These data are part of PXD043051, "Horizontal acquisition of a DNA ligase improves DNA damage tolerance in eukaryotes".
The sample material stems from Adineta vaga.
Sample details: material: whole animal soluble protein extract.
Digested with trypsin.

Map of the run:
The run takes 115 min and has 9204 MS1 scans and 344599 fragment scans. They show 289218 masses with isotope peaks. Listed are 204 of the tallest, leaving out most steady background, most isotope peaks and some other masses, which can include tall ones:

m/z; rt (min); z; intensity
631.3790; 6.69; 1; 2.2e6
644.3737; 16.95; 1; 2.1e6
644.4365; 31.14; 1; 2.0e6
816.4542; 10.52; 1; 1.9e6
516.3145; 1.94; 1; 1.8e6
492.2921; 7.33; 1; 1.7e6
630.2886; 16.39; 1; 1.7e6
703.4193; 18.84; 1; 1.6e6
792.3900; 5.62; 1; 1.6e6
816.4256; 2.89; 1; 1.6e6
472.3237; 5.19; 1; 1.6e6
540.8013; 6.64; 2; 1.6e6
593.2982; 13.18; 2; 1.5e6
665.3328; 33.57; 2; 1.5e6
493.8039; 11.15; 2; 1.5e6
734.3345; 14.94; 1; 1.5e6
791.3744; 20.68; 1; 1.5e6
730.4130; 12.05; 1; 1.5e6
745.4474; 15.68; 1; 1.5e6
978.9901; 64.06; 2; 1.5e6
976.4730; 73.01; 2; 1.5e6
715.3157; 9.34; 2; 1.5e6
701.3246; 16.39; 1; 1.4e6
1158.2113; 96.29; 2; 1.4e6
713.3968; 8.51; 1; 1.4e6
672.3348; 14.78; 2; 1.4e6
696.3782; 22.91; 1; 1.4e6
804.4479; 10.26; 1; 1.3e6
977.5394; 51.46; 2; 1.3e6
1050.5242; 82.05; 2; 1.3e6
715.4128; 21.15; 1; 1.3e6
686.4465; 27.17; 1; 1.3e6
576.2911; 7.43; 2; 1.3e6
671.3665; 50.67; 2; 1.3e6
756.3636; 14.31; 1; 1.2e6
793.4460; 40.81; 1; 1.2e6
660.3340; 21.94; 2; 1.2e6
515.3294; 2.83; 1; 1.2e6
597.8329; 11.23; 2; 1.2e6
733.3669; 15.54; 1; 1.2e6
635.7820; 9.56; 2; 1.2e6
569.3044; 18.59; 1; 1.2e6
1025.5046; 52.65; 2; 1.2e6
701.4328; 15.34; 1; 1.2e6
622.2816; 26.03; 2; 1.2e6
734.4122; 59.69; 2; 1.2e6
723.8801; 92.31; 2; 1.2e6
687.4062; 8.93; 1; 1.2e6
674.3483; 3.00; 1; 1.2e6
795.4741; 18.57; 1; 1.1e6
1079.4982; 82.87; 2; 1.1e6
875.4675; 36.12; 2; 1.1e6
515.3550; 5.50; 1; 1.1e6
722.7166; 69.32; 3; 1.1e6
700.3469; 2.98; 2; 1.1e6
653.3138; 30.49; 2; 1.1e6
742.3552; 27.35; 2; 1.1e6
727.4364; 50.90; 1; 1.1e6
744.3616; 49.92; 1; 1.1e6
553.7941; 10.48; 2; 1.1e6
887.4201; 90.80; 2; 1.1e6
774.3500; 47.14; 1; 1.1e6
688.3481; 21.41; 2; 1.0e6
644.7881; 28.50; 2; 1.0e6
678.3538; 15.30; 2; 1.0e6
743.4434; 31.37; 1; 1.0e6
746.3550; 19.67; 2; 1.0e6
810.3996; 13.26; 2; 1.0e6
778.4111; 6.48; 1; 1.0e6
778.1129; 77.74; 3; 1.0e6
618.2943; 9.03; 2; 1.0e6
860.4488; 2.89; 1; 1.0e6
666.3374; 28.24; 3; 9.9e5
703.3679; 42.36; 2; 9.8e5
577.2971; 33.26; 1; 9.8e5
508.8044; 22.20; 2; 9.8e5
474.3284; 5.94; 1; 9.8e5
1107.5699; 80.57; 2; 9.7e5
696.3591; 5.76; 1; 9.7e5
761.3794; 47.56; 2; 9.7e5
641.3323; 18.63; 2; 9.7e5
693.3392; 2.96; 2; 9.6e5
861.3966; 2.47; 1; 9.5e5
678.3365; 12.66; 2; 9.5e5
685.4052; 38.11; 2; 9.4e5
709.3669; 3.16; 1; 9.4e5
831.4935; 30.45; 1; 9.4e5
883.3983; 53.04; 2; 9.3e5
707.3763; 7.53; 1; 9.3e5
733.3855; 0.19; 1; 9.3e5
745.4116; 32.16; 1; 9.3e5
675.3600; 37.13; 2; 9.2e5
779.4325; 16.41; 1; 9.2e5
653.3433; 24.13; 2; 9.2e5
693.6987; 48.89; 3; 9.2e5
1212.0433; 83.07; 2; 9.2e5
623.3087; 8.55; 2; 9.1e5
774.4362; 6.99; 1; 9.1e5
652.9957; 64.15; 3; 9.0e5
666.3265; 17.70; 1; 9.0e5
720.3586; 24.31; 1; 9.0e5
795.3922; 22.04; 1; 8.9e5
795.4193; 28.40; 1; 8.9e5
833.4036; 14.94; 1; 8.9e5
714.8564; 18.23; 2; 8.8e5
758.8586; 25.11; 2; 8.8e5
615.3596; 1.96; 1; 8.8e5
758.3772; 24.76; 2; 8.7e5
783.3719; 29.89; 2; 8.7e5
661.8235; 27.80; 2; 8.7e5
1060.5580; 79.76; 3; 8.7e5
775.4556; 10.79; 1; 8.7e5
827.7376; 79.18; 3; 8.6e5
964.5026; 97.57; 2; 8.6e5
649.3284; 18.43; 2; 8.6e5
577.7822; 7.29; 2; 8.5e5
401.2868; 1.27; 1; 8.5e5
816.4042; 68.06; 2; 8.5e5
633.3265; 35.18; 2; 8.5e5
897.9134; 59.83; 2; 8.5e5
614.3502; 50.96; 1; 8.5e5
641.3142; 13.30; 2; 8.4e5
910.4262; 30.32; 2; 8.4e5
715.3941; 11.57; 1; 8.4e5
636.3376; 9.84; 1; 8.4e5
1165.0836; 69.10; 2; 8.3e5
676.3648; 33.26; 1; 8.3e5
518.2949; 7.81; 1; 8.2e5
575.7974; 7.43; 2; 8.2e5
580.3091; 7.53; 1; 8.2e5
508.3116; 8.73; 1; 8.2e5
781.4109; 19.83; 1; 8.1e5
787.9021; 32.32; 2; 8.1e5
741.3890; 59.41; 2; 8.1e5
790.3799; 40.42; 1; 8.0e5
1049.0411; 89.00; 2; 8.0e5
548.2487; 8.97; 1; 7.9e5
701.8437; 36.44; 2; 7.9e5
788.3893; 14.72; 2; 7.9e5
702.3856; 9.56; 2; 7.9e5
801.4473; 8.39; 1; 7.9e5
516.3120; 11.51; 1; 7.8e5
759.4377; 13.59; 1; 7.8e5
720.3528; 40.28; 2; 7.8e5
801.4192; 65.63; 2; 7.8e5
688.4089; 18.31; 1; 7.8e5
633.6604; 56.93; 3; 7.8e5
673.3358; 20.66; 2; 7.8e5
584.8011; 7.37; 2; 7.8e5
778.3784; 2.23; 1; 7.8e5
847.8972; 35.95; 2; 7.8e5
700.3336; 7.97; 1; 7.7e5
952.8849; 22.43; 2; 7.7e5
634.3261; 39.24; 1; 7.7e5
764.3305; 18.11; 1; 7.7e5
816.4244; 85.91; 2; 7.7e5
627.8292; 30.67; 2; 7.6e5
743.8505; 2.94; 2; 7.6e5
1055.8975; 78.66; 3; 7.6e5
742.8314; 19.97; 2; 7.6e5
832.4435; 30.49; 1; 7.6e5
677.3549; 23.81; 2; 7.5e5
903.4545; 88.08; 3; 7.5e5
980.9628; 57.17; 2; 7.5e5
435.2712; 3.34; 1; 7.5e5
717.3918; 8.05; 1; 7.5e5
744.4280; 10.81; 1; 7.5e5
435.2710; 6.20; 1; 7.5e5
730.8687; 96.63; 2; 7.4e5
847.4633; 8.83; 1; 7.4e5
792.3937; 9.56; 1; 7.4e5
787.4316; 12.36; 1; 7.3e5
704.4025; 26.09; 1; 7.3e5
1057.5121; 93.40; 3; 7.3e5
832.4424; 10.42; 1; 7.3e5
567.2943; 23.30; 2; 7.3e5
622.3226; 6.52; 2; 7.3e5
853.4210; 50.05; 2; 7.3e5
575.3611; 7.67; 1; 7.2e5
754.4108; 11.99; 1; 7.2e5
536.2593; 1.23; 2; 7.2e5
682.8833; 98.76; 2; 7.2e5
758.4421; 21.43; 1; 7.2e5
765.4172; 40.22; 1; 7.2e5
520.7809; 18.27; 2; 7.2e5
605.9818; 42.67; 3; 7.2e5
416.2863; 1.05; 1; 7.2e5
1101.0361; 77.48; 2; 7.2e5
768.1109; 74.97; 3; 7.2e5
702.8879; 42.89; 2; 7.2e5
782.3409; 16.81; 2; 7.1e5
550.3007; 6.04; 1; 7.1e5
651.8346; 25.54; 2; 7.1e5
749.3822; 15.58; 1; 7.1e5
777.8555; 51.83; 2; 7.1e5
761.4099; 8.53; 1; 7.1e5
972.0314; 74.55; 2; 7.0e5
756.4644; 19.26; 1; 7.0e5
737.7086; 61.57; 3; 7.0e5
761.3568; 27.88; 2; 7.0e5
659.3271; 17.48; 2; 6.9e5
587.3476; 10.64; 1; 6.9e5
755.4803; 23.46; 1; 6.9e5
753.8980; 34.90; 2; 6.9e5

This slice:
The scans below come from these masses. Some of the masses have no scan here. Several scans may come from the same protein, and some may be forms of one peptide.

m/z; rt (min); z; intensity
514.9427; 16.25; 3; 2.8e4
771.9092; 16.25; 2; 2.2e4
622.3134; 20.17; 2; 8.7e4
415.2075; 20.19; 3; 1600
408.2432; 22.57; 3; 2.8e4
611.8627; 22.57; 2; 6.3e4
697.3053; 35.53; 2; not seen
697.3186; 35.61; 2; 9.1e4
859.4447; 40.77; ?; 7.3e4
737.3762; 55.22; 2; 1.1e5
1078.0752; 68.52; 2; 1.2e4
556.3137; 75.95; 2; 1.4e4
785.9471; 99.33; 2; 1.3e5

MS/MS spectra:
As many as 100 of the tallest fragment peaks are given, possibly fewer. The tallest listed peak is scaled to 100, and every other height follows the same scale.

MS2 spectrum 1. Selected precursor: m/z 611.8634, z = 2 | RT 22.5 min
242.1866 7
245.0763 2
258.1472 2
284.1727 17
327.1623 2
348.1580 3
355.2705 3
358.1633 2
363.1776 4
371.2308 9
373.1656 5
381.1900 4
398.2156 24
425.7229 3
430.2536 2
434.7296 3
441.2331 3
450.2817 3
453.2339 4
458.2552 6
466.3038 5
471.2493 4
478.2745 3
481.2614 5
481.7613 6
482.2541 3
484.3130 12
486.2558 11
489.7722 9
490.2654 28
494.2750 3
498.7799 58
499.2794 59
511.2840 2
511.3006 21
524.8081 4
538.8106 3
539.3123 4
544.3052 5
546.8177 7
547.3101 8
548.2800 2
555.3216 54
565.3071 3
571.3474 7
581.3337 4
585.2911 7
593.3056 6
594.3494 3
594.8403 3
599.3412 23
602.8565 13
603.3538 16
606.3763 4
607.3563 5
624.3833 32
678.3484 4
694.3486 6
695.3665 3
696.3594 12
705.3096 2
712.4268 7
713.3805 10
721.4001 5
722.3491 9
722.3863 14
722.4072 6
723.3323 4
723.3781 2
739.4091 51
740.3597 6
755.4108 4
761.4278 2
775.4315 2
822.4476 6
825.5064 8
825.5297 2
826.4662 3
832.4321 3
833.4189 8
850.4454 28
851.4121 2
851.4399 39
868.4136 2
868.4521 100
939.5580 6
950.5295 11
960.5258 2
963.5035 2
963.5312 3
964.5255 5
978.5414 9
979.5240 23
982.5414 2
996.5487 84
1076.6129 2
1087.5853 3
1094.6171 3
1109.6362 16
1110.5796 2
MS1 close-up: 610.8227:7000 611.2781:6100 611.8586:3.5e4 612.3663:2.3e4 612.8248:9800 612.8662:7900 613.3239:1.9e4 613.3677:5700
Annotation:
284.1727 → y2 +HK
398.2156 → y3 +N
511.3006 → y4 +L
624.3833 → y5 +L
739.4091 → y6 +D
868.4521 → y7 +E
434.7296 → y7^2+
996.5487 → y8 +K
498.7799 → y8^2+
1109.6362 → y9 +L
555.3216 → y9^2+
355.2705 → b3 +ILK
484.3130 → b4 +E
599.3412 → b5 +D
712.4268 → b6 +L
825.5064 → b7 +L
939.5580 → b8 +N
1076.6129 → b9 +H
538.8106 → b9^2+
381.1900 → y3-NH3
494.2750 → y4-NH3
607.3563 → y5-NH3
721.4001 → y6-H2O
722.3863 → y6-NH3
850.4454 → y7-H2O
425.7229 → y7-H2O^2+
978.5414 → y8-H2O
979.5240 → y8-NH3
489.7722 → y8-H2O^2+
490.2654 → y8-NH3^2+
466.3038 → b4-H2O
581.3337 → b5-H2O
571.3474 → a5
602.8565 → precursor-H2O^2+
603.3538 → precursor-NH3^2+
242.1866 → internal-LK
245.0763 → internal-ED
258.1472 → internal-KE
358.1633 → internal-EDL
371.2308 → internal-LKE
471.2493 → internal-EDLL
486.2558 → internal-LKED
499.2794 → y8^2+ M+1
539.3123 → b9^2+ M+1
What it could be: {"ILKEDLLNHK": "99%"}
Source protein: Dihydrolipoamide acetyltransferase component of pyruvate dehydrogenase complex (EDS130_LOCUS21296, A0A814QXU2, Adineta ricciae)

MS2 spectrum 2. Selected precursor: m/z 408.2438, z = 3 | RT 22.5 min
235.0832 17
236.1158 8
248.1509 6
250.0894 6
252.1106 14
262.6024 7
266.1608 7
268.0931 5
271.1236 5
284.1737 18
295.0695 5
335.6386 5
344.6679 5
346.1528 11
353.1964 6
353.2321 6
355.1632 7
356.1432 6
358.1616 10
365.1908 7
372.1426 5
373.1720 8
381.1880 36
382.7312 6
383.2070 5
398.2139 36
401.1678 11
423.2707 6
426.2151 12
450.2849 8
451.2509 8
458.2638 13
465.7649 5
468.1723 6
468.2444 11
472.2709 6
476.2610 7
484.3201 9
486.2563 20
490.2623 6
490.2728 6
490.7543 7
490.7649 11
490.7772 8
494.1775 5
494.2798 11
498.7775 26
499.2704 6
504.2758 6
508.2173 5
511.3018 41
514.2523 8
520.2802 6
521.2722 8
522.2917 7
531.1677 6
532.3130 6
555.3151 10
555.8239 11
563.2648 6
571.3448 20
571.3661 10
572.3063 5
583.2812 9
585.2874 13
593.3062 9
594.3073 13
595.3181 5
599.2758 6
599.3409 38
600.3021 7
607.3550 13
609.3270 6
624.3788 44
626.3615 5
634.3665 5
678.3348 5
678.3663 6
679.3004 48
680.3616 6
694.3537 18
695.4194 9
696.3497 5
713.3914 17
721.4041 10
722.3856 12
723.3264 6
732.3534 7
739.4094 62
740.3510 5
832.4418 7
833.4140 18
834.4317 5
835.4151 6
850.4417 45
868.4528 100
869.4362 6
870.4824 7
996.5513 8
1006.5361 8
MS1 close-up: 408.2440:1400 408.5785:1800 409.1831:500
Same neutral mass as scan 1, at another charge and at about the same time. Recurring here: that scan's y3, y4, y5, y6, y7, y8, y8^2+ and y9^2+.
Annotation:
284.1737 → y2 +HK
398.2139 → y3 +N
511.3018 → y4 +L
624.3788 → y5 +L
739.4094 → y6 +D
868.4528 → y7 +E
996.5513 → y8 +K
498.7775 → y8^2+
555.3151 → y9^2+ +L
484.3201 → b4
599.3409 → b5 +D
266.1608 → y2-H2O
381.1880 → y3-NH3
494.2798 → y4-NH3
607.3550 → y5-NH3
721.4041 → y6-H2O
722.3856 → y6-NH3
850.4417 → y7-H2O
426.2151 → y7-NH3^2+
490.2623 → y8-NH3^2+
571.3448 → a5
252.1106 → internal-NH
355.1632 → internal-KED-H2O
358.1616 → internal-EDL
365.1908 → internal-LNH
373.1720 → internal-KED
486.2563 → internal-LKED
What it could be: {"ILKEDLLNHK": "99%"}
Source protein: Dihydrolipoamide acetyltransferase component of pyruvate dehydrogenase complex (EDS130_LOCUS21296, A0A814QXU2, Adineta ricciae)

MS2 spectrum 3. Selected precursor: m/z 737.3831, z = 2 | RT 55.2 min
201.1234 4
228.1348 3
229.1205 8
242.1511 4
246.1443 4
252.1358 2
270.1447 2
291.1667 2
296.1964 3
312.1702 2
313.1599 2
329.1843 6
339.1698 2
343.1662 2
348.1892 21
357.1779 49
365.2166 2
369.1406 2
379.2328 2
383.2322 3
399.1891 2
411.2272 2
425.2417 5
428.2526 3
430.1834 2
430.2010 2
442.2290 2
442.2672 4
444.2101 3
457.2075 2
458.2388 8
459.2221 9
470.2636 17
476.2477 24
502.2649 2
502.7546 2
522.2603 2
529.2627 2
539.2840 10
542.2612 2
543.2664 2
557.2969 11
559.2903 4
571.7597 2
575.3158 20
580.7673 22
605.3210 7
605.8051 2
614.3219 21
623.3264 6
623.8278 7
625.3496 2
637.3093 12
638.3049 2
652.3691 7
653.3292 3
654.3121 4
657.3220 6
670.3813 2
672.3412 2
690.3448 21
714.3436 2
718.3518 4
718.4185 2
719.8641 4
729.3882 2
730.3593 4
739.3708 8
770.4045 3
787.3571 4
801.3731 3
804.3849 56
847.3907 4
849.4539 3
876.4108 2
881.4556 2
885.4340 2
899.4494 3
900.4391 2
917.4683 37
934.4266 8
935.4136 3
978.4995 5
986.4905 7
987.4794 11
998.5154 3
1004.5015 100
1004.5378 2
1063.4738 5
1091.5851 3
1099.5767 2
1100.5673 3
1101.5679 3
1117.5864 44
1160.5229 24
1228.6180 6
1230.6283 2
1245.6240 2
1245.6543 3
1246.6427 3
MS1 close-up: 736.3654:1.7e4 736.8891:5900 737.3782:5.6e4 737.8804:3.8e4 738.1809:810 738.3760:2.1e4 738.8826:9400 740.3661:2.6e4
Annotation:
291.1667 → y3 +SGK
348.1892 → y4 +G
476.2477 → y5 +Q
575.3158 → y6 +V
690.3448 → y7 +D
804.3849 → y8 +N
917.4683 → y9 +L
1004.5015 → y10 +S
502.7546 → y10^2+
1117.5864 → y11 +I
559.2903 → y11^2+
1245.6543 → y12 +Q
623.3264 → y12^2+
229.1205 → b2 +DL
357.1779 → b3 +Q
470.2636 → b4 +I
557.2969 → b5 +S
670.3813 → b6 +L
899.4494 → b8 +ND
998.5154 → b9 +V
458.2388 → y5-H2O
459.2221 → y5-NH3
672.3412 → y7-H2O
787.3571 → y8-NH3
900.4391 → y9-NH3
986.4905 → y10-H2O
987.4794 → y10-NH3
1099.5767 → y11-H2O
1100.5673 → y11-NH3
1228.6180 → y12-NH3
614.3219 → y12-H2O^2+
339.1698 → b3-H2O
539.2840 → b5-H2O
652.3691 → b6-H2O
201.1234 → a2
329.1843 → a3
442.2672 → a4
228.1348 → internal-LN
242.1511 → internal-LQ
428.2526 → internal-ISLN
442.2290 → internal-LNDV
457.2075 → internal-NDVQ
623.8278 → y12^2+ M+1
1101.5679 → y11-NH3 M+1
What it could be: {"DLQISLNDVQGSGK": "99%"}
Source protein: a variant or close relative of Dihydrolipoamide acetyltransferase component of pyruvate dehydrogenase complex (EDS130_LOCUS21296, A0A814QXU2, Adineta ricciae)

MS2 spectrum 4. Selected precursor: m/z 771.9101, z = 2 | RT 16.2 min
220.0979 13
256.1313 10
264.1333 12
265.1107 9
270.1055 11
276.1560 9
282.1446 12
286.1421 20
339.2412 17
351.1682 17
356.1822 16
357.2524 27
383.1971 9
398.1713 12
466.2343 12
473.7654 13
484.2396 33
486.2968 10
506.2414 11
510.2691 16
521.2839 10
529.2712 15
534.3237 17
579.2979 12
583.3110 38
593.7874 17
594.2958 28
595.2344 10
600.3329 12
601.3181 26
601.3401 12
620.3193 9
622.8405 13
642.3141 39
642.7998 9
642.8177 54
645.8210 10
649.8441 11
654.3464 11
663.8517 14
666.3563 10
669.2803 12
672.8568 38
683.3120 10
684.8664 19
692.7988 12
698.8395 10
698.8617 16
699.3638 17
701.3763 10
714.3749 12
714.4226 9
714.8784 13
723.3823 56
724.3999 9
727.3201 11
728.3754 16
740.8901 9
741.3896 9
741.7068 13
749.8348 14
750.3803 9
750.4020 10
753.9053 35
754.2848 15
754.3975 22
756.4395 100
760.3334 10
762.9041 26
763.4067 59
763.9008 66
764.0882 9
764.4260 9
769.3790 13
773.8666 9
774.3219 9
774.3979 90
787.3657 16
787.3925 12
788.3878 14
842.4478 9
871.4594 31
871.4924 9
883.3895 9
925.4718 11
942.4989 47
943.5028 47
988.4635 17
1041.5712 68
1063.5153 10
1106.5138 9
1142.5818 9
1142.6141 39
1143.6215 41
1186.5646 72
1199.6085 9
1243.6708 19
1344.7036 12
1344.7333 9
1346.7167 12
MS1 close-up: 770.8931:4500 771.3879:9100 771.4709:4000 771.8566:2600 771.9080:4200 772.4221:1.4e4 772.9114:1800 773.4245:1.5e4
Annotation:
357.2524 → y3 +PIK
486.2968 → y4 +E
600.3329 → y5 +N
756.4395 → y6 +R
871.4594 → y7 +D
942.4989 → y8 +A
1041.5712 → y9 +V
521.2839 → y9^2+
1142.6141 → y10 +T
1243.6708 → y11 +T
1344.7036 → y12 +T
672.8568 → y12^2+
723.3823 → y13^2+ +T
601.3181 → b6
787.3925 → b8 +AD
943.5028 → b9 +R
529.2712 → b10^2+ +N
1186.5646 → b11 +E
593.7874 → b11^2+
642.3141 → b12^2+ +P
698.8617 → b13^2+ +I
339.2412 → y3-H2O
663.8517 → y12-H2O^2+
714.3749 → y13-H2O^2+
714.8784 → y13-NH3^2+
282.1446 → b3-H2O
383.1971 → b4-H2O
484.2396 → b5-H2O
583.3110 → b6-H2O
654.3464 → b7-H2O
769.3790 → b8-H2O
925.4718 → b9-H2O
762.9041 → precursor-H2O^2+
763.4067 → precursor-NH3^2+
642.8177 → b12^2+ M+1
699.3638 → b13^2+ M+1
1143.6215 → y10 M+1
What it could be: {"PTTTTVADRNEPIK": "99%"}
Source protein: a variant or close relative of Dihydrolipoamide acetyltransferase component of pyruvate dehydrogenase complex (EDS130_LOCUS21296, A0A814QXU2, Adineta ricciae)

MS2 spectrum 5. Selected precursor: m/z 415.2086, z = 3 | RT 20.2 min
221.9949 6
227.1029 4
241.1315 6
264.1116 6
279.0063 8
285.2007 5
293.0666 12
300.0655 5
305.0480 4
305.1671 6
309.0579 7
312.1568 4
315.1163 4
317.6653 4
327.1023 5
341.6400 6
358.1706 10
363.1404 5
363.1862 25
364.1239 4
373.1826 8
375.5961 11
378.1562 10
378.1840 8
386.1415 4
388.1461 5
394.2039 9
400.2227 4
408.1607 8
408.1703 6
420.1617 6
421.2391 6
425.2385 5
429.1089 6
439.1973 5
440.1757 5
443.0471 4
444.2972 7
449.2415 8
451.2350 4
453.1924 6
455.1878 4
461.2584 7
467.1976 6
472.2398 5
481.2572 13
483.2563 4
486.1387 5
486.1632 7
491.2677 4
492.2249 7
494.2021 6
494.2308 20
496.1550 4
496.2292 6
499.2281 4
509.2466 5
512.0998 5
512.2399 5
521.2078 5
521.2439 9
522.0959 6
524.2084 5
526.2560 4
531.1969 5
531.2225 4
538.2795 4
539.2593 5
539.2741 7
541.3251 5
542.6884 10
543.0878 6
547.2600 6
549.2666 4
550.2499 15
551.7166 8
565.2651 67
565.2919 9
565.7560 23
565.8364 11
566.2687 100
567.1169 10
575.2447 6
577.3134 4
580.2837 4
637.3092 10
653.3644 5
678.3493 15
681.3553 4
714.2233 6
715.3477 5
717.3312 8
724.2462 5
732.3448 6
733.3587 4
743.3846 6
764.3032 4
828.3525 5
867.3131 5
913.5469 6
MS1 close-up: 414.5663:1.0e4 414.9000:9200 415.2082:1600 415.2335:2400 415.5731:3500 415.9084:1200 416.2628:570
Annotation:
363.1862 → y3 +DTK
494.2308 → y4 +M
565.2651 → y5 +A
678.3493 → y6 +I
509.2466 → b5
566.2687 → b6 +G
547.2600 → y5-H2O
264.1116 → b3-H2O
378.1562 → b4-H2O
492.2249 → b5-NH3
733.3587 → b8-NH3
What it could be: {"GSHNIGIAMDTK": "99%"}
Source protein: Dihydrolipoamide acetyltransferase component of pyruvate dehydrogenase complex (EDS130_LOCUS21296, A0A814QXU2, Adineta ricciae)

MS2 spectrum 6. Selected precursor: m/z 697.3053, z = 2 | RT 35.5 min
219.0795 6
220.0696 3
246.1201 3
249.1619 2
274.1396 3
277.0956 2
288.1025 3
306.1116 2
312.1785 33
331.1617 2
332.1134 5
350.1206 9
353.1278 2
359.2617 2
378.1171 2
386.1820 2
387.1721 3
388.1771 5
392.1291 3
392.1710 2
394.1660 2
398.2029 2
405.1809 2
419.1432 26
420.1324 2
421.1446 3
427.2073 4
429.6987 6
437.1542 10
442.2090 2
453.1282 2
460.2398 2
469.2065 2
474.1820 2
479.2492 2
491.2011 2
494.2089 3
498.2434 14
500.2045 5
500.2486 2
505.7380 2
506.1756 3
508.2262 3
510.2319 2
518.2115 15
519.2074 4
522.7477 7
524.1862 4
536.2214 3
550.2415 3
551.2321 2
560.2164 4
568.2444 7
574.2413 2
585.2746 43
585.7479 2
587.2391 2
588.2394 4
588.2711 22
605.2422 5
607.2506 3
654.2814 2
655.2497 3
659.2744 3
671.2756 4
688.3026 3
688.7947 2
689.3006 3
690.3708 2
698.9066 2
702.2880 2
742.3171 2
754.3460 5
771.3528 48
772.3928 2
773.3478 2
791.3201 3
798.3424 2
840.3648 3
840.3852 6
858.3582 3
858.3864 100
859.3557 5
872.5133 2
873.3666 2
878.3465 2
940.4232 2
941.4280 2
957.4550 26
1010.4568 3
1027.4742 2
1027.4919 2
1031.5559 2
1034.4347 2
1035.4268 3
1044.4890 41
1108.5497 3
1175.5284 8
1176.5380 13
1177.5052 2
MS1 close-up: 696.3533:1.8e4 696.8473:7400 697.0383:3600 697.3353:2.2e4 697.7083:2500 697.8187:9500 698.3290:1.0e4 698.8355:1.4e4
Annotation:
312.1785 → y2 +HR
427.2073 → y3 +D
498.2434 → y4 +A
585.2746 → y5 +S
771.3528 → y6 +W
386.1820 → y6^2+
858.3864 → y7 +S
429.6987 → y7^2+
957.4550 → y8 +V
1044.4890 → y9 +S
522.7477 → y9^2+
1175.5284 → y10 +M
588.2711 → y10^2+
219.0795 → b2 +SM
350.1206 → b3 +M
437.1542 → b4 +S
536.2214 → b5 +V
568.2444 → y5-NH3
940.4232 → y8-NH3
332.1134 → b3-H2O
419.1432 → b4-H2O
518.2115 → b5-H2O
605.2422 → b6-H2O
791.3201 → b7-H2O
508.2262 → a5
688.3026 → precursor-H2O^2+
688.7947 → precursor-NH3^2+
274.1396 → internal-SVS
405.1809 → internal-MSVS
What it could be: {"SMMSVSWSADHR": "99%"}
Source protein: Dihydrolipoamide acetyltransferase component of pyruvate dehydrogenase complex (EDS130_LOCUS21296, A0A814QXU2, Adineta ricciae)

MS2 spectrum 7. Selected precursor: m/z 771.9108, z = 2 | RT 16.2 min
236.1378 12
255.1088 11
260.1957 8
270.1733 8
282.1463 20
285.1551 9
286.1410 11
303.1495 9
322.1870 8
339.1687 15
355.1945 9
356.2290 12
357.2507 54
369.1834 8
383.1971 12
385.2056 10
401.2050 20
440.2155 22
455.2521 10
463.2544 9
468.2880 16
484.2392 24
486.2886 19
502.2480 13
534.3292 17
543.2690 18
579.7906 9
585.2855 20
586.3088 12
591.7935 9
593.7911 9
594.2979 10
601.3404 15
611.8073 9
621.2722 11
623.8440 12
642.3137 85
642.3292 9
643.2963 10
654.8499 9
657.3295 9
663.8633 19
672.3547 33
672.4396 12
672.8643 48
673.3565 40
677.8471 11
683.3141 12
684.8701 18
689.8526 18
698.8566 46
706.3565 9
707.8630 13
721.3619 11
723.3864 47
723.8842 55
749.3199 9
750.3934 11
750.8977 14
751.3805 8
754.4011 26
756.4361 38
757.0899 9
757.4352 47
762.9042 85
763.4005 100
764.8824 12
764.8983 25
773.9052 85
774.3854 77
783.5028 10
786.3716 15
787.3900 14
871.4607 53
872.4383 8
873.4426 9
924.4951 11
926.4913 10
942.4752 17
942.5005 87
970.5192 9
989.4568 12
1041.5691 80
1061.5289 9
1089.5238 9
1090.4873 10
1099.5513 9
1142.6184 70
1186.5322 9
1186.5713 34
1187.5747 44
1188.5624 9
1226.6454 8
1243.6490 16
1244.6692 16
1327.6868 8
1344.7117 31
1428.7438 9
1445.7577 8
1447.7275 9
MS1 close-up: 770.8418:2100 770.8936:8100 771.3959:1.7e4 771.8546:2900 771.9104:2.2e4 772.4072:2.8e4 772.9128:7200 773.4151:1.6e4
Same precursor as scan 4 and at about the same time. Shared peaks include that scan's y7, y8, y9, y10, y11, y12, y12^2+ and y13^2+.
Annotation:
260.1957 → y2 +IK
357.2507 → y3 +P
486.2886 → y4 +E
756.4361 → y6 +RN
871.4607 → y7 +D
942.5005 → y8 +A
1041.5691 → y9 +V
1142.6184 → y10 +T
1243.6490 → y11 +T
1344.7117 → y12 +T
672.8643 → y12^2+
1445.7577 → y13 +T
723.3864 → y13^2+
401.2050 → b4
502.2480 → b5 +T
672.3547 → b7 +VA
787.3900 → b8 +D
1186.5713 → b11 +RNE
593.7911 → b11^2+
642.3137 → b12^2+ +P
698.8566 → b13^2+ +I
468.2880 → y4-H2O
924.4951 → y8-H2O
1226.6454 → y11-NH3
1327.6868 → y12-NH3
663.8633 → y12-H2O^2+
1428.7438 → y13-NH3
282.1463 → b3-H2O
383.1971 → b4-H2O
484.2392 → b5-H2O
585.2855 → b11-NH3^2+
689.8526 → b13-H2O^2+
762.9042 → precursor-H2O^2+
763.4005 → precursor-NH3^2+
286.1410 → internal-VAD
594.2979 → b11^2+ M+1
723.8842 → y13^2+ M+1
1187.5747 → b11 M+1
What it could be: {"PTTTTVADRNEPIK": "99%"}
Source protein: a variant or close relative of Dihydrolipoamide acetyltransferase component of pyruvate dehydrogenase complex (EDS130_LOCUS21296, A0A814QXU2, Adineta ricciae)

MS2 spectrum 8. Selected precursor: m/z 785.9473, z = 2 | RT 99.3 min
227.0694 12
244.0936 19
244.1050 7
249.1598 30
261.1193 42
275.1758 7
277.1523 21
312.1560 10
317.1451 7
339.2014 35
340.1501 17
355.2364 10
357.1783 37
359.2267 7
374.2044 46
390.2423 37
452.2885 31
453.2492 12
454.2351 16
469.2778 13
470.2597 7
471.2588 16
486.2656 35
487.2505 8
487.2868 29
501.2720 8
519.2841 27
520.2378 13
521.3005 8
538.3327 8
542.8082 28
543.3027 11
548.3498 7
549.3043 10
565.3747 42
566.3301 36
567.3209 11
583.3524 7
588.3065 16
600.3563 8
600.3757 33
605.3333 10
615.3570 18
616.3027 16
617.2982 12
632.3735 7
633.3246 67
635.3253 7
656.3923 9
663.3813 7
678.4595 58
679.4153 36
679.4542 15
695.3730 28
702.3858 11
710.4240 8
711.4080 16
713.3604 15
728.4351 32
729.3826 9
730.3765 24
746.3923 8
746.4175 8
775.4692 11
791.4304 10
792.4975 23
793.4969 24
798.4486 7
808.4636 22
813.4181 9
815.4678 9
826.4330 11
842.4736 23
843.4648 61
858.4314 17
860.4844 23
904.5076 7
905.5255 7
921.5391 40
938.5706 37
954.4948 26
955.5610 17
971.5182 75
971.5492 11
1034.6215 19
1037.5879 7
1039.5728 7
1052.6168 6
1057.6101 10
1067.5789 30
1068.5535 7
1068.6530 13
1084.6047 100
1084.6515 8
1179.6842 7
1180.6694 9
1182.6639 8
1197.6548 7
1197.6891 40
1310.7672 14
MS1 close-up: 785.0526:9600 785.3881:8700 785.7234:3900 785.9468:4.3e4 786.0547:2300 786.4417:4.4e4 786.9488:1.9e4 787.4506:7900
Annotation:
261.1193 → y2 +NQ
374.2044 → y3 +I
487.2868 → y4 +L
600.3757 → y5 +L
728.4351 → y6 +Q
938.5706 → y8 +PL
1052.6168 → y9 +N
277.1523 → b2 +YL
390.2423 → b3 +L
519.2841 → b4 +E
633.3246 → b5 +N
730.3765 → b6 +P
843.4648 → b7 +L
971.5182 → b8 +Q
1084.6047 → b9 +L
1197.6891 → b10 +L
1310.7672 → b11 +I
244.0936 → y2-NH3
357.1783 → y3-NH3
469.2778 → y4-H2O
470.2597 → y4-NH3
583.3524 → y5-NH3
711.4080 → y6-NH3
921.5391 → y8-NH3
501.2720 → b4-H2O
616.3027 → b5-NH3
713.3604 → b6-NH3
826.4330 → b7-NH3
954.4948 → b8-NH3
1067.5789 → b9-NH3
1179.6842 → b10-H2O
1180.6694 → b10-NH3
249.1598 → a2
605.3333 → a5
702.3858 → a6
815.4678 → a7
339.2014 → internal-PLQ
355.2364 → internal-LQL
452.2885 → internal-PLQL
453.2492 → internal-NPLQ
565.3747 → internal-PLQLL
678.4595 → internal-PLQLLI
What it could be: {"YLLENPLQLLINQ": "99%"}
Source protein: Dihydrolipoamide acetyltransferase component of pyruvate dehydrogenase complex (EDS130_LOCUS21296, A0A814QXU2, Adineta ricciae)

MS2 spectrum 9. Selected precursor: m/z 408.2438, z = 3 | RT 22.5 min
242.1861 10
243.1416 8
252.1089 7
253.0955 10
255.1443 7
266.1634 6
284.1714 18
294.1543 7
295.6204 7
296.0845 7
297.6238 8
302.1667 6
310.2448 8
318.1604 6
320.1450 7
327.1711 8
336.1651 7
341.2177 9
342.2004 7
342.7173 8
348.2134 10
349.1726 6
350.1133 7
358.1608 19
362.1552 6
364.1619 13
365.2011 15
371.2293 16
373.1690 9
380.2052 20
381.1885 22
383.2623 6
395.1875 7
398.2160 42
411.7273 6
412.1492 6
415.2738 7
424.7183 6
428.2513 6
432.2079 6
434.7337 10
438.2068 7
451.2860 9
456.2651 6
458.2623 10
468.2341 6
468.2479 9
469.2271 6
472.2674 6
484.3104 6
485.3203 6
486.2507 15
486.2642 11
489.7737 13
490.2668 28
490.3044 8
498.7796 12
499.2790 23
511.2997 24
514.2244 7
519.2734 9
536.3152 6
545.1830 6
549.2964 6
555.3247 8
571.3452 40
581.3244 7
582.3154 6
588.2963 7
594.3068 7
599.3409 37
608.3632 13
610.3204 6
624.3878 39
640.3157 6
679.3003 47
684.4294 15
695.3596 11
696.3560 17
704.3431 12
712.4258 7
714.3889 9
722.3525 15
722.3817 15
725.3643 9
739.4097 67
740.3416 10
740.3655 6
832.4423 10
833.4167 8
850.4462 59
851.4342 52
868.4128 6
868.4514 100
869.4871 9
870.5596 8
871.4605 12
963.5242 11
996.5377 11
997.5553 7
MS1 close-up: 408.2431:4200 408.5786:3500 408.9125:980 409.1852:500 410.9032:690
Same precursor as scan 2 and at about the same time. The peaks in common include scan 2's y3, y4, y5, y6, y7, y8, y8^2+ and y9^2+.
Annotation:
284.1714 → y2 +HK
398.2160 → y3 +N
511.2997 → y4 +L
624.3878 → y5 +L
739.4097 → y6 +D
868.4514 → y7 +E
434.7337 → y7^2+
996.5377 → y8 +K
498.7796 → y8^2+
555.3247 → y9^2+ +L
484.3104 → b4
599.3409 → b5 +D
712.4258 → b6 +L
266.1634 → y2-H2O
380.2052 → y3-H2O
381.1885 → y3-NH3
722.3817 → y6-NH3
850.4462 → y7-H2O
851.4342 → y7-NH3
489.7737 → y8-H2O^2+
490.2668 → y8-NH3^2+
581.3244 → b5-H2O
582.3154 → b5-NH3
571.3452 → a5
684.4294 → a6
242.1861 → internal-LK
252.1089 → internal-NH
341.2177 → internal-LLN
342.2004 → internal-DLL
358.1608 → internal-EDL
371.2293 → internal-LKE
What it could be: {"ILKEDLLNHK": "99%"}
Source protein: Dihydrolipoamide acetyltransferase component of pyruvate dehydrogenase complex (EDS130_LOCUS21296, A0A814QXU2, Adineta ricciae)

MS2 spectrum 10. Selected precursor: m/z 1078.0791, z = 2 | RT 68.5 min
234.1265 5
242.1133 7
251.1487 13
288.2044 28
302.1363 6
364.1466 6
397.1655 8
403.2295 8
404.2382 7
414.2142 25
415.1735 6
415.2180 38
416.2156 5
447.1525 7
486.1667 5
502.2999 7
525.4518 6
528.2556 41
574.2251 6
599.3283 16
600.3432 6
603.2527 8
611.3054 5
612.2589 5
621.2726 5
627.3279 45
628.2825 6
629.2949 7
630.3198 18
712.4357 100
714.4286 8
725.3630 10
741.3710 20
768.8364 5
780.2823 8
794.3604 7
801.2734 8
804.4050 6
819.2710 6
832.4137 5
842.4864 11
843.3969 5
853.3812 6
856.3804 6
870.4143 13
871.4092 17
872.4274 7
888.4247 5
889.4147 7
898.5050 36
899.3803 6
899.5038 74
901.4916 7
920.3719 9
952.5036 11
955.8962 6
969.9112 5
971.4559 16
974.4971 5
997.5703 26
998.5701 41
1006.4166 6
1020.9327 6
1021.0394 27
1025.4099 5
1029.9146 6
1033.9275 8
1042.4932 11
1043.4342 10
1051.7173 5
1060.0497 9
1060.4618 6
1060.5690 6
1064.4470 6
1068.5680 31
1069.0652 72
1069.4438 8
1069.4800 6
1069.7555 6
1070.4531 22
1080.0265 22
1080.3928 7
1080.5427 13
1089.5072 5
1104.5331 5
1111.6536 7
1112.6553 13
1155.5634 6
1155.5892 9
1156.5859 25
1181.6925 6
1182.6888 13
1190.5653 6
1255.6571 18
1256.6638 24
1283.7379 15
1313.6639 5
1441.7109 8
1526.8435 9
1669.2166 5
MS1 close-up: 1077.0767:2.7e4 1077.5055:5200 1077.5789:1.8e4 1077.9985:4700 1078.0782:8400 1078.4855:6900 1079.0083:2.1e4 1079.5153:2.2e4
Annotation:
288.2044 → y2 +IR
403.2295 → y3 +D
502.2999 → y4 +V
712.4357 → y6 +PL
898.5050 → y8 +GE
997.5703 → y9 +V
1526.8435 → y14
251.1487 → b2 +LH
414.2142 → b3 +Y
528.2556 → b4 +N
627.3279 → b5 +V
741.3710 → b6 +N
1156.5859 → b10
1255.6571 → b11 +V
1441.7109 → b13 +GE
599.3283 → a5
1068.5680 → precursor-NH3^2+
415.1735 → internal-HYN
416.2156 → internal-DTAK
899.5038 → y8 M+1
998.5701 → y9 M+1
1069.0652 → precursor-NH3^2+ M+1
1256.6638 → b11 M+1
What it could be: {"LHYNVNDTAKVGEPLVDIR with an M+2 precursor": "99%"}
Source protein: Dihydrolipoamide acetyltransferase component of pyruvate dehydrogenase complex (EDS130_LOCUS21296, A0A814QXU2, Adineta ricciae)

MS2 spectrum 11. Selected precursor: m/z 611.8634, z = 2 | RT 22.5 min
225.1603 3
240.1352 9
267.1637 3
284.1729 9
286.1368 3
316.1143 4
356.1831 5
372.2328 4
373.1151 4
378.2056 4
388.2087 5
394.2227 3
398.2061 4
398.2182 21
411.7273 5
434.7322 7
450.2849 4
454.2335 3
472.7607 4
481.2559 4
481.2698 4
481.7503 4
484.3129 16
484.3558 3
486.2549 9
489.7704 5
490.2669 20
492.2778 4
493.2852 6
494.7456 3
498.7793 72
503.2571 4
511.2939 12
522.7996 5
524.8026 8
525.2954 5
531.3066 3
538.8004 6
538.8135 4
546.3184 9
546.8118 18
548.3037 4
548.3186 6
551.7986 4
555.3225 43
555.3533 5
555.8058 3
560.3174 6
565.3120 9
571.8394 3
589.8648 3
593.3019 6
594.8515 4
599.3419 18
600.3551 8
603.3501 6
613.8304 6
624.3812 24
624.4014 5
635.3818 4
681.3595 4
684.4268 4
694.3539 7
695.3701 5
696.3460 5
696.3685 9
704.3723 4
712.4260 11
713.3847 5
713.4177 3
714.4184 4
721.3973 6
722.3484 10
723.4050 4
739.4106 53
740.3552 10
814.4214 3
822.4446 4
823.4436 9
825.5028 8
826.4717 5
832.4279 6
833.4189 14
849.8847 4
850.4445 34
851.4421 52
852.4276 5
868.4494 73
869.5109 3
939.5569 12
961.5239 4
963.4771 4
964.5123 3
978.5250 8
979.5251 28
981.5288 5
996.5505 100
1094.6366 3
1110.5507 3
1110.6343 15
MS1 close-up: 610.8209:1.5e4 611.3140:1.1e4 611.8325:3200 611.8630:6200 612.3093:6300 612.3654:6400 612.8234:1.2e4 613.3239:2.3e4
Same precursor as scan 1 and at about the same time. Recurring here: that scan's y4, y5, y6, y7, y7^2+, y8, y8^2+ and y9^2+.
Annotation:
284.1729 → y2 +HK
398.2182 → y3 +N
511.2939 → y4 +L
624.3812 → y5 +L
739.4106 → y6 +D
868.4494 → y7 +E
434.7322 → y7^2+
996.5505 → y8 +K
498.7793 → y8^2+
555.3225 → y9^2+ +L
484.3129 → b4
599.3419 → b5 +D
712.4260 → b6 +L
825.5028 → b7 +L
939.5569 → b8 +N
538.8135 → b9^2+ +H
721.3973 → y6-H2O
850.4445 → y7-H2O
851.4421 → y7-NH3
978.5250 → y8-H2O
979.5251 → y8-NH3
489.7704 → y8-H2O^2+
490.2669 → y8-NH3^2+
546.3184 → y9-H2O^2+
546.8118 → y9-NH3^2+
684.4268 → a6
603.3501 → precursor-NH3^2+
486.2549 → internal-LKED
What it could be: {"ILKEDLLNHK": "99%"}
Source protein: Dihydrolipoamide acetyltransferase component of pyruvate dehydrogenase complex (EDS130_LOCUS21296, A0A814QXU2, Adineta ricciae)

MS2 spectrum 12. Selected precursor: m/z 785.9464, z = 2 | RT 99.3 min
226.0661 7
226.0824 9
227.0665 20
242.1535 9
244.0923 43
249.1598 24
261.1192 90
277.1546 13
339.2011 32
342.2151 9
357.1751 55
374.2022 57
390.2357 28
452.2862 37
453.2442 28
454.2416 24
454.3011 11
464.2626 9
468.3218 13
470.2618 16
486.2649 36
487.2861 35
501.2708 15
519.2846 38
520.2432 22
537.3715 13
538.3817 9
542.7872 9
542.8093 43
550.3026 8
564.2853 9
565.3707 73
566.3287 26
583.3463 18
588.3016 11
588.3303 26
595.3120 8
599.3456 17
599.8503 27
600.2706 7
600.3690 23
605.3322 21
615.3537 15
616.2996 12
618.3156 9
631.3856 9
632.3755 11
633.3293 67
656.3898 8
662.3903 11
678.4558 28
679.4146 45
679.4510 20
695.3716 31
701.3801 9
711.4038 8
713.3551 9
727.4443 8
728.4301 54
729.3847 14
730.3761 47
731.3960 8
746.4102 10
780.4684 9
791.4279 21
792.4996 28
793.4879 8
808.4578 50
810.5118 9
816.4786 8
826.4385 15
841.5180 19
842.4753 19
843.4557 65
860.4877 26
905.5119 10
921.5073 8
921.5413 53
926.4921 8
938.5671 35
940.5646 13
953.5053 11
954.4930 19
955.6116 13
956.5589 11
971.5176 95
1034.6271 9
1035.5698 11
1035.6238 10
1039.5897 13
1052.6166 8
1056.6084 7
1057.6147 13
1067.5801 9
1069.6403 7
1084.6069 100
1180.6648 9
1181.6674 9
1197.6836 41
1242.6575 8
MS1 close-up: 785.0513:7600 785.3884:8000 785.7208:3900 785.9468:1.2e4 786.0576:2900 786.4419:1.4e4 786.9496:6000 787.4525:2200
The same precursor as scan 8 and at about the same time. Shared peaks include scan 8's b10, y2, y3, y4, y5, y6, y8 and y9.
Annotation:
261.1192 → y2 +NQ
374.2022 → y3 +I
487.2861 → y4 +L
600.3690 → y5 +L
728.4301 → y6 +Q
841.5180 → y7 +L
938.5671 → y8 +P
1052.6166 → y9 +N
1181.6674 → y10 +E
277.1546 → b2 +YL
390.2357 → b3 +L
519.2846 → b4 +E
633.3293 → b5 +N
730.3761 → b6 +P
843.4557 → b7 +L
971.5176 → b8 +Q
1084.6069 → b9 +L
1197.6836 → b10 +L
244.0923 → y2-NH3
357.1751 → y3-NH3
470.2618 → y4-NH3
583.3463 → y5-NH3
711.4038 → y6-NH3
921.5413 → y8-NH3
1035.5698 → y9-NH3
501.2708 → b4-H2O
616.2996 → b5-NH3
713.3551 → b6-NH3
826.4385 → b7-NH3
953.5053 → b8-H2O
954.4930 → b8-NH3
1067.5801 → b9-NH3
1180.6648 → b10-NH3
249.1598 → a2
605.3322 → a5
1056.6084 → a9
339.2011 → internal-PLQ
452.2862 → internal-PLQL
453.2442 → internal-NPLQ
454.3011 → internal-LLIN
565.3707 → internal-PLQLL
678.4558 → internal-PLQLLI
What it could be: {"YLLENPLQLLINQ": "99%"}
Source protein: Dihydrolipoamide acetyltransferase component of pyruvate dehydrogenase complex (EDS130_LOCUS21296, A0A814QXU2, Adineta ricciae)

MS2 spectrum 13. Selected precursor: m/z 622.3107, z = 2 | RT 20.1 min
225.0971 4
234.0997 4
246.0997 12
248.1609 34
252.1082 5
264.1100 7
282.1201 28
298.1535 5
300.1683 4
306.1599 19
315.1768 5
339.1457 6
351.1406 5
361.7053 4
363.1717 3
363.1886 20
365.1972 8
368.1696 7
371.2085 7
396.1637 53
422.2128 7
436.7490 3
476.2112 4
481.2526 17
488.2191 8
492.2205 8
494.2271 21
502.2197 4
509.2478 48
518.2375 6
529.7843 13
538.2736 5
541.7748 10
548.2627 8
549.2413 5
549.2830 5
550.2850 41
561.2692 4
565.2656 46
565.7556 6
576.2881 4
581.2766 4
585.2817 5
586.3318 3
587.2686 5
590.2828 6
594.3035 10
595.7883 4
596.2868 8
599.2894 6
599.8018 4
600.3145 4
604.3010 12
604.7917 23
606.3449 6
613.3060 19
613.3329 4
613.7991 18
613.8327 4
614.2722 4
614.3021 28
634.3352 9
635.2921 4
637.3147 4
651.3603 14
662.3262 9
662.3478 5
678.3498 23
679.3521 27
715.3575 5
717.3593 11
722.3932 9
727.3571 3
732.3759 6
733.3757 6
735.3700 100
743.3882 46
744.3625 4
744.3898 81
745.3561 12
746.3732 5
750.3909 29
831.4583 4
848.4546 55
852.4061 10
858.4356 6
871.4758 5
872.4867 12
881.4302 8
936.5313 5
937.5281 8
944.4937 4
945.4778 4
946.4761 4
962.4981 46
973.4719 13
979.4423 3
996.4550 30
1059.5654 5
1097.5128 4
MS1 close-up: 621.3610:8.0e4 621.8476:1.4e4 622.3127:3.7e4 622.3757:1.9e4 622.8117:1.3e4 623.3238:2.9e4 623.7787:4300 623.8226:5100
Same neutral mass as scan 5, at another charge and at about the same time. Shared peaks include scan 5's b5, y3, y4, y5 and y6.
Annotation:
248.1609 → y2 +TK
363.1886 → y3 +D
494.2271 → y4 +M
565.2656 → y5 +A
678.3498 → y6 +I
735.3700 → y7 +G
848.4546 → y8 +I
962.4981 → y9 +N
550.2850 → y10^2+ +H
282.1201 → b3 +GSH
396.1637 → b4 +N
509.2478 → b5 +I
679.3521 → b7 +GI
750.3909 → b8 +A
881.4302 → b9 +M
996.4550 → b10 +D
1097.5128 → b11 +T
717.3593 → y7-H2O
944.4937 → y9-H2O
945.4778 → y9-NH3
541.7748 → y10-NH3^2+
585.2817 → y11-NH3^2+
264.1100 → b3-H2O
492.2205 → b5-NH3
548.2627 → b6-H2O
549.2413 → b6-NH3
662.3262 → b7-NH3
732.3759 → b8-H2O
368.1696 → a4
481.2526 → a5
651.3603 → a7
722.3932 → a8
613.3060 → precursor-H2O^2+
613.7991 → precursor-NH3^2+
225.0971 → internal-SH
252.1082 → internal-HN
422.2128 → internal-HNIG
946.4761 → y9-NH3 M+1
What it could be: {"GSHNIGIAMDTK": "99%"}
Source protein: Dihydrolipoamide acetyltransferase component of pyruvate dehydrogenase complex (EDS130_LOCUS21296, A0A814QXU2, Adineta ricciae)

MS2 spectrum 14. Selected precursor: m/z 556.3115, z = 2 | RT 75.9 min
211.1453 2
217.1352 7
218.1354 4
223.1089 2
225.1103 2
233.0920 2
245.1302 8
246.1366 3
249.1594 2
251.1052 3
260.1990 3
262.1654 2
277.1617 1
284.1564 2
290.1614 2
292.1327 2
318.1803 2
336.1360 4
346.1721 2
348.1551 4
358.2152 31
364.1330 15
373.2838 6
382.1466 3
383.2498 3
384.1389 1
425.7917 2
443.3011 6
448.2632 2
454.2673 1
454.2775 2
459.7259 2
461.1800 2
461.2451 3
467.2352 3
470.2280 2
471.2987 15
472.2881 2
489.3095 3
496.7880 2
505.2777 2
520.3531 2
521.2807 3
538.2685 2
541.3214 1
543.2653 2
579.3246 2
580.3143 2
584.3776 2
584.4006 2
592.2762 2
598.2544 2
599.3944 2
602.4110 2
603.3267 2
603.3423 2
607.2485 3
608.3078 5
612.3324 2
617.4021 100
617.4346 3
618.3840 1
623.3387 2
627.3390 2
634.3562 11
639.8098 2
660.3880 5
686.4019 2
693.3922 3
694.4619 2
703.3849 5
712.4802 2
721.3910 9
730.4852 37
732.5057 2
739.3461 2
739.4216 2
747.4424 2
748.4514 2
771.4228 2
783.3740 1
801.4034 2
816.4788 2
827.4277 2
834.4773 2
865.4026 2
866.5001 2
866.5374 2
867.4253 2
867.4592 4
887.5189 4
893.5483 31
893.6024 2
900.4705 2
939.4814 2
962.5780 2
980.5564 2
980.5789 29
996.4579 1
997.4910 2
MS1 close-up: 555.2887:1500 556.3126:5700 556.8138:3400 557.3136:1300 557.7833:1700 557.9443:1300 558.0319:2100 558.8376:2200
Annotation:
260.1990 → y2 +IK
373.2838 → y3 +I
520.3531 → y4 +F
617.4021 → y5 +P
730.4852 → y6 +L
893.5483 → y7 +Y
980.5789 → y8 +S
382.1466 → b3 +MSY
592.2762 → b5 +LP
739.3461 → b6 +F
962.5780 → y8-H2O
364.1330 → b3-H2O
211.1453 → internal-LP
217.1352 → internal-PF-CO
245.1302 → internal-PF
358.2152 → internal-LPF
471.2987 → internal-LPFI
What it could be: {"MSYLPFIIK": "99%"}
Source protein: Dihydrolipoamide acetyltransferase component of pyruvate dehydrogenase complex (EDS130_LOCUS21296, A0A814QXU2, Adineta ricciae)

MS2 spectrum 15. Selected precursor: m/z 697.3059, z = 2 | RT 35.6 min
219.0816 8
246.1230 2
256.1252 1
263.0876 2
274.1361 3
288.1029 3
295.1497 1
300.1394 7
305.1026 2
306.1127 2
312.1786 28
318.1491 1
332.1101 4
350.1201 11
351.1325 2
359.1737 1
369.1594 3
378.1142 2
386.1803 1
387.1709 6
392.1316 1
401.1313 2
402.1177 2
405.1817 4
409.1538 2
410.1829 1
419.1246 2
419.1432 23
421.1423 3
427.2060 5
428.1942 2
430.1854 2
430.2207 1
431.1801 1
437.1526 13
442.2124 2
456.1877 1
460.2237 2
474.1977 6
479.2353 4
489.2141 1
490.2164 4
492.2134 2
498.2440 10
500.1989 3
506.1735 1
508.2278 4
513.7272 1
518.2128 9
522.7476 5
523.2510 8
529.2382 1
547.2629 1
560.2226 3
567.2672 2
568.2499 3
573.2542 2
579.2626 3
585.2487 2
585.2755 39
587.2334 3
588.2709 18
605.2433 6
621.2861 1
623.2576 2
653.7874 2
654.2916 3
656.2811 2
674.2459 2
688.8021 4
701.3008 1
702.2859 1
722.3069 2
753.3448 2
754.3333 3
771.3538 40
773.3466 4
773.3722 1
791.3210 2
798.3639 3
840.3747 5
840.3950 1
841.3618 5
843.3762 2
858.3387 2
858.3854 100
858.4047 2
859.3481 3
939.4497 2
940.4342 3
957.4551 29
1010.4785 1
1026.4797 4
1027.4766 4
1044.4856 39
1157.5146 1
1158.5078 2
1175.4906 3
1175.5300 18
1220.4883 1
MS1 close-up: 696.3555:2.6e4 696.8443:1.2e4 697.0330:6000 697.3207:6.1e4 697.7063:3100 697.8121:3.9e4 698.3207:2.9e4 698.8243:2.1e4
The same precursor as scan 6 and at about the same time. Shared peaks include scan 6's y6, y6^2+, y7, y8, y9, y9^2+, y10 and y10^2+.
Annotation:
312.1786 → y2 +HR
427.2060 → y3 +D
498.2440 → y4 +A
585.2755 → y5 +S
771.3538 → y6 +W
386.1803 → y6^2+
858.3854 → y7 +S
957.4551 → y8 +V
479.2353 → y8^2+
1044.4856 → y9 +S
522.7476 → y9^2+
1175.5300 → y10 +M
588.2709 → y10^2+
653.7874 → y11^2+ +M
219.0816 → b2 +SM
350.1201 → b3 +M
437.1526 → b4 +S
623.2576 → b6 +VS
295.1497 → y2-NH3
410.1829 → y3-NH3
567.2672 → y5-H2O
568.2499 → y5-NH3
753.3448 → y6-H2O
754.3333 → y6-NH3
840.3747 → y7-H2O
841.3618 → y7-NH3
939.4497 → y8-H2O
940.4342 → y8-NH3
1026.4797 → y9-H2O
1157.5146 → y10-H2O
1158.5078 → y10-NH3
579.2626 → y10-H2O^2+
332.1101 → b3-H2O
419.1432 → b4-H2O
518.2128 → b5-H2O
605.2433 → b6-H2O
791.3210 → b7-H2O
263.0876 → internal-MM
300.1394 → internal-MSV-H2O
318.1491 → internal-MSV
405.1817 → internal-MSVS
460.2237 → internal-SVSW
654.2916 → y11^2+ M+1
1027.4766 → y9-H2O M+1
What it could be: {"SMMSVSWSADHR": "99%"}
Source protein: Dihydrolipoamide acetyltransferase component of pyruvate dehydrogenase complex (EDS130_LOCUS21296, A0A814QXU2, Adineta ricciae)

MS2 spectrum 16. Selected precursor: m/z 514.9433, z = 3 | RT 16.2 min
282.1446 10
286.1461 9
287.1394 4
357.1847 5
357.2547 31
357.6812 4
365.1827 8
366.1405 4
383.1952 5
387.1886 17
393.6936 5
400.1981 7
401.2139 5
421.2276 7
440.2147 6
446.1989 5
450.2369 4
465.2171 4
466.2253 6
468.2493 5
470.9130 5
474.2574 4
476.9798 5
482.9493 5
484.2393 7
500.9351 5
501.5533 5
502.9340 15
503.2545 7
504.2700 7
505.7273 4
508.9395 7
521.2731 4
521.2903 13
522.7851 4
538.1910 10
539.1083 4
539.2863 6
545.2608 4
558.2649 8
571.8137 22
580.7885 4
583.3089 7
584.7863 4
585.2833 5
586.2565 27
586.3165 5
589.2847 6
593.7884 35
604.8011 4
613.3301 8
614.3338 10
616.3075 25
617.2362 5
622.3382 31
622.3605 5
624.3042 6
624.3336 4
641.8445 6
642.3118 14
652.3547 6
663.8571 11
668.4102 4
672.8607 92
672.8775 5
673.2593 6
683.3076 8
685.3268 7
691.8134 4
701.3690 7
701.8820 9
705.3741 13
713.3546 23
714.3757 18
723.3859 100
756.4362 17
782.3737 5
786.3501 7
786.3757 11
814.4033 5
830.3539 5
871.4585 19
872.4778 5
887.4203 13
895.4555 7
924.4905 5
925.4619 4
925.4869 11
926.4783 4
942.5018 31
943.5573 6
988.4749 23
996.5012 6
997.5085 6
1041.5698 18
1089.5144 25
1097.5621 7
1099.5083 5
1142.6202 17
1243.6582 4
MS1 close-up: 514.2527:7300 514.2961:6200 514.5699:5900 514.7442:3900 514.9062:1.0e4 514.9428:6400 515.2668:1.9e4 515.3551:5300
The same neutral mass as scan 7, in a different charge state and at about the same time. Shared peaks include scan 7's y6, y7, y8, y9, y10, y11, y12^2+ and y13^2+.
Annotation:
357.2547 → y3 +PIK
756.4362 → y6 +RNE
871.4585 → y7 +D
942.5018 → y8 +A
1041.5698 → y9 +V
521.2903 → y9^2+
1142.6202 → y10 +T
571.8137 → y10^2+
1243.6582 → y11 +T
622.3382 → y11^2+
672.8607 → y12^2+ +T
723.3859 → y13^2+ +T
593.7884 → b11^2+
642.3118 → b12^2+ +P
924.4905 → y8-H2O
613.3301 → y11-H2O^2+
663.8571 → y12-H2O^2+
714.3757 → y13-H2O^2+
282.1446 → b3-H2O
383.1952 → b4-H2O
484.2393 → b5-H2O
583.3089 → b6-H2O
584.7863 → b11-H2O^2+
585.2833 → b11-NH3^2+
508.9395 → precursor-H2O^3+
387.1886 → internal-TVAD
What it could be: {"PTTTTVADRNEPIK": "99%"}
Source protein: a variant or close relative of Dihydrolipoamide acetyltransferase component of pyruvate dehydrogenase complex (EDS130_LOCUS21296, A0A814QXU2, Adineta ricciae)

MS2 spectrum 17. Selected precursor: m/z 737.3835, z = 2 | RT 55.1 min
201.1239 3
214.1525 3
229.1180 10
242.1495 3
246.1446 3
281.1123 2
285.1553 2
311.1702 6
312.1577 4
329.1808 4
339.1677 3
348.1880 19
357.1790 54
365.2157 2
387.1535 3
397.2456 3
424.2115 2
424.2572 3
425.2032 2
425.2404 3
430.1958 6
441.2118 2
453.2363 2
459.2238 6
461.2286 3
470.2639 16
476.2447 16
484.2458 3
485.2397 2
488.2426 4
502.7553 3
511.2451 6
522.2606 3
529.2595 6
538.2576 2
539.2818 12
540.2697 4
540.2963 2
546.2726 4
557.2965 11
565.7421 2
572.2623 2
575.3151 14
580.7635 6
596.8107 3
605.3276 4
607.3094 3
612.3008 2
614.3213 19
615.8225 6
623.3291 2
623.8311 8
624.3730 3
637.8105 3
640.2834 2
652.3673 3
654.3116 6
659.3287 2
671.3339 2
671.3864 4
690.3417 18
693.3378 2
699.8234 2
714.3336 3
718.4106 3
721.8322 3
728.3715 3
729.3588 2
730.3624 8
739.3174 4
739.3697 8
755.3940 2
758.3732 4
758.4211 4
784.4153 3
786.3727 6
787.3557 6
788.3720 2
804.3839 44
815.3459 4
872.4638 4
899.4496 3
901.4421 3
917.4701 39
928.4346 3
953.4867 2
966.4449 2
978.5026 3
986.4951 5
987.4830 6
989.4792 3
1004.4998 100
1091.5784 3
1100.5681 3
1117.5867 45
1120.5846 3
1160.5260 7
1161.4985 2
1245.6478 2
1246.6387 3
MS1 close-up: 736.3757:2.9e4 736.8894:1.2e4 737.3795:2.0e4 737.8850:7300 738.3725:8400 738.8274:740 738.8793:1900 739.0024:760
Same precursor as scan 3 and at about the same time. The peaks in common include that scan's y7, y8, y9, y10, y10^2+, y11, y12 and y12^2+.
Annotation:
348.1880 → y4
476.2447 → y5 +Q
575.3151 → y6 +V
690.3417 → y7 +D
804.3839 → y8 +N
917.4701 → y9 +L
1004.4998 → y10 +S
502.7553 → y10^2+
1117.5867 → y11 +I
1245.6478 → y12 +Q
623.3291 → y12^2+
229.1180 → b2 +DL
357.1790 → b3 +Q
470.2639 → b4 +I
557.2965 → b5 +S
784.4153 → b7 +LN
899.4496 → b8 +D
459.2238 → y5-NH3
786.3727 → y8-H2O
787.3557 → y8-NH3
986.4951 → y10-H2O
987.4830 → y10-NH3
1100.5681 → y11-NH3
614.3213 → y12-H2O^2+
339.1677 → b3-H2O
453.2363 → b4-NH3
539.2818 → b5-H2O
540.2697 → b5-NH3
652.3673 → b6-H2O
201.1239 → a2
329.1808 → a3
728.3715 → precursor-H2O^2+
242.1495 → internal-LQ
285.1553 → internal-VQG
430.1958 → internal-SLND
What it could be: {"DLQISLNDVQGSGK": "99%"}
Source protein: a variant or close relative of Dihydrolipoamide acetyltransferase component of pyruvate dehydrogenase complex (EDS130_LOCUS21296, A0A814QXU2, Adineta ricciae)

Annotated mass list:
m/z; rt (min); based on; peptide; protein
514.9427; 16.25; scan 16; PTTTTVADRNEPIK; a variant or close relative of Dihydrolipoamide acetyltransferase component of pyruvate dehydrogenase complex (A0A814QXU2)
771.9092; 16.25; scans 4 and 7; PTTTTVADRNEPIK; a variant or close relative of Dihydrolipoamide acetyltransferase component of pyruvate dehydrogenase complex (A0A814QXU2)
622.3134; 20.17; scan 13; GSHNIGIAMDTK; Dihydrolipoamide acetyltransferase component of pyruvate dehydrogenase complex (A0A814QXU2)
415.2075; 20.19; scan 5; GSHNIGIAMDTK; Dihydrolipoamide acetyltransferase component of pyruvate dehydrogenase complex (A0A814QXU2)
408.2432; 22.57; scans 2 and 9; ILKEDLLNHK; Dihydrolipoamide acetyltransferase component of pyruvate dehydrogenase complex (A0A814QXU2)
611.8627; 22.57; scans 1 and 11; ILKEDLLNHK; Dihydrolipoamide acetyltransferase component of pyruvate dehydrogenase complex (A0A814QXU2)
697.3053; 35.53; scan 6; SMMSVSWSADHR; Dihydrolipoamide acetyltransferase component of pyruvate dehydrogenase complex (A0A814QXU2)
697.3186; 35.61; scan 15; SMMSVSWSADHR; Dihydrolipoamide acetyltransferase component of pyruvate dehydrogenase complex (A0A814QXU2)
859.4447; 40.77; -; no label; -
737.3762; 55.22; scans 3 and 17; DLQISLNDVQGSGK; a variant or close relative of Dihydrolipoamide acetyltransferase component of pyruvate dehydrogenase complex (A0A814QXU2)
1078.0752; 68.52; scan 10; LHYNVNDTAKVGEPLVDIR with an M+2 precursor; Dihydrolipoamide acetyltransferase component of pyruvate dehydrogenase complex (A0A814QXU2)
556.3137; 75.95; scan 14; MSYLPFIIK; Dihydrolipoamide acetyltransferase component of pyruvate dehydrogenase complex (A0A814QXU2)
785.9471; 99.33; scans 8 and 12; YLLENPLQLLINQ; Dihydrolipoamide acetyltransferase component of pyruvate dehydrogenase complex (A0A814QXU2)

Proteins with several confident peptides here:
- Scans 1, 2, 3, 4, 5, 6, 7, 8, 9, 10, 11, 12, 13, 14, 15, 16 and 17: 8 peptides of Dihydrolipoamide acetyltransferase component of pyruvate dehydrogenase complex (EDS130_LOCUS21296, A0A814QXU2, Adineta ricciae) or of its close relatives.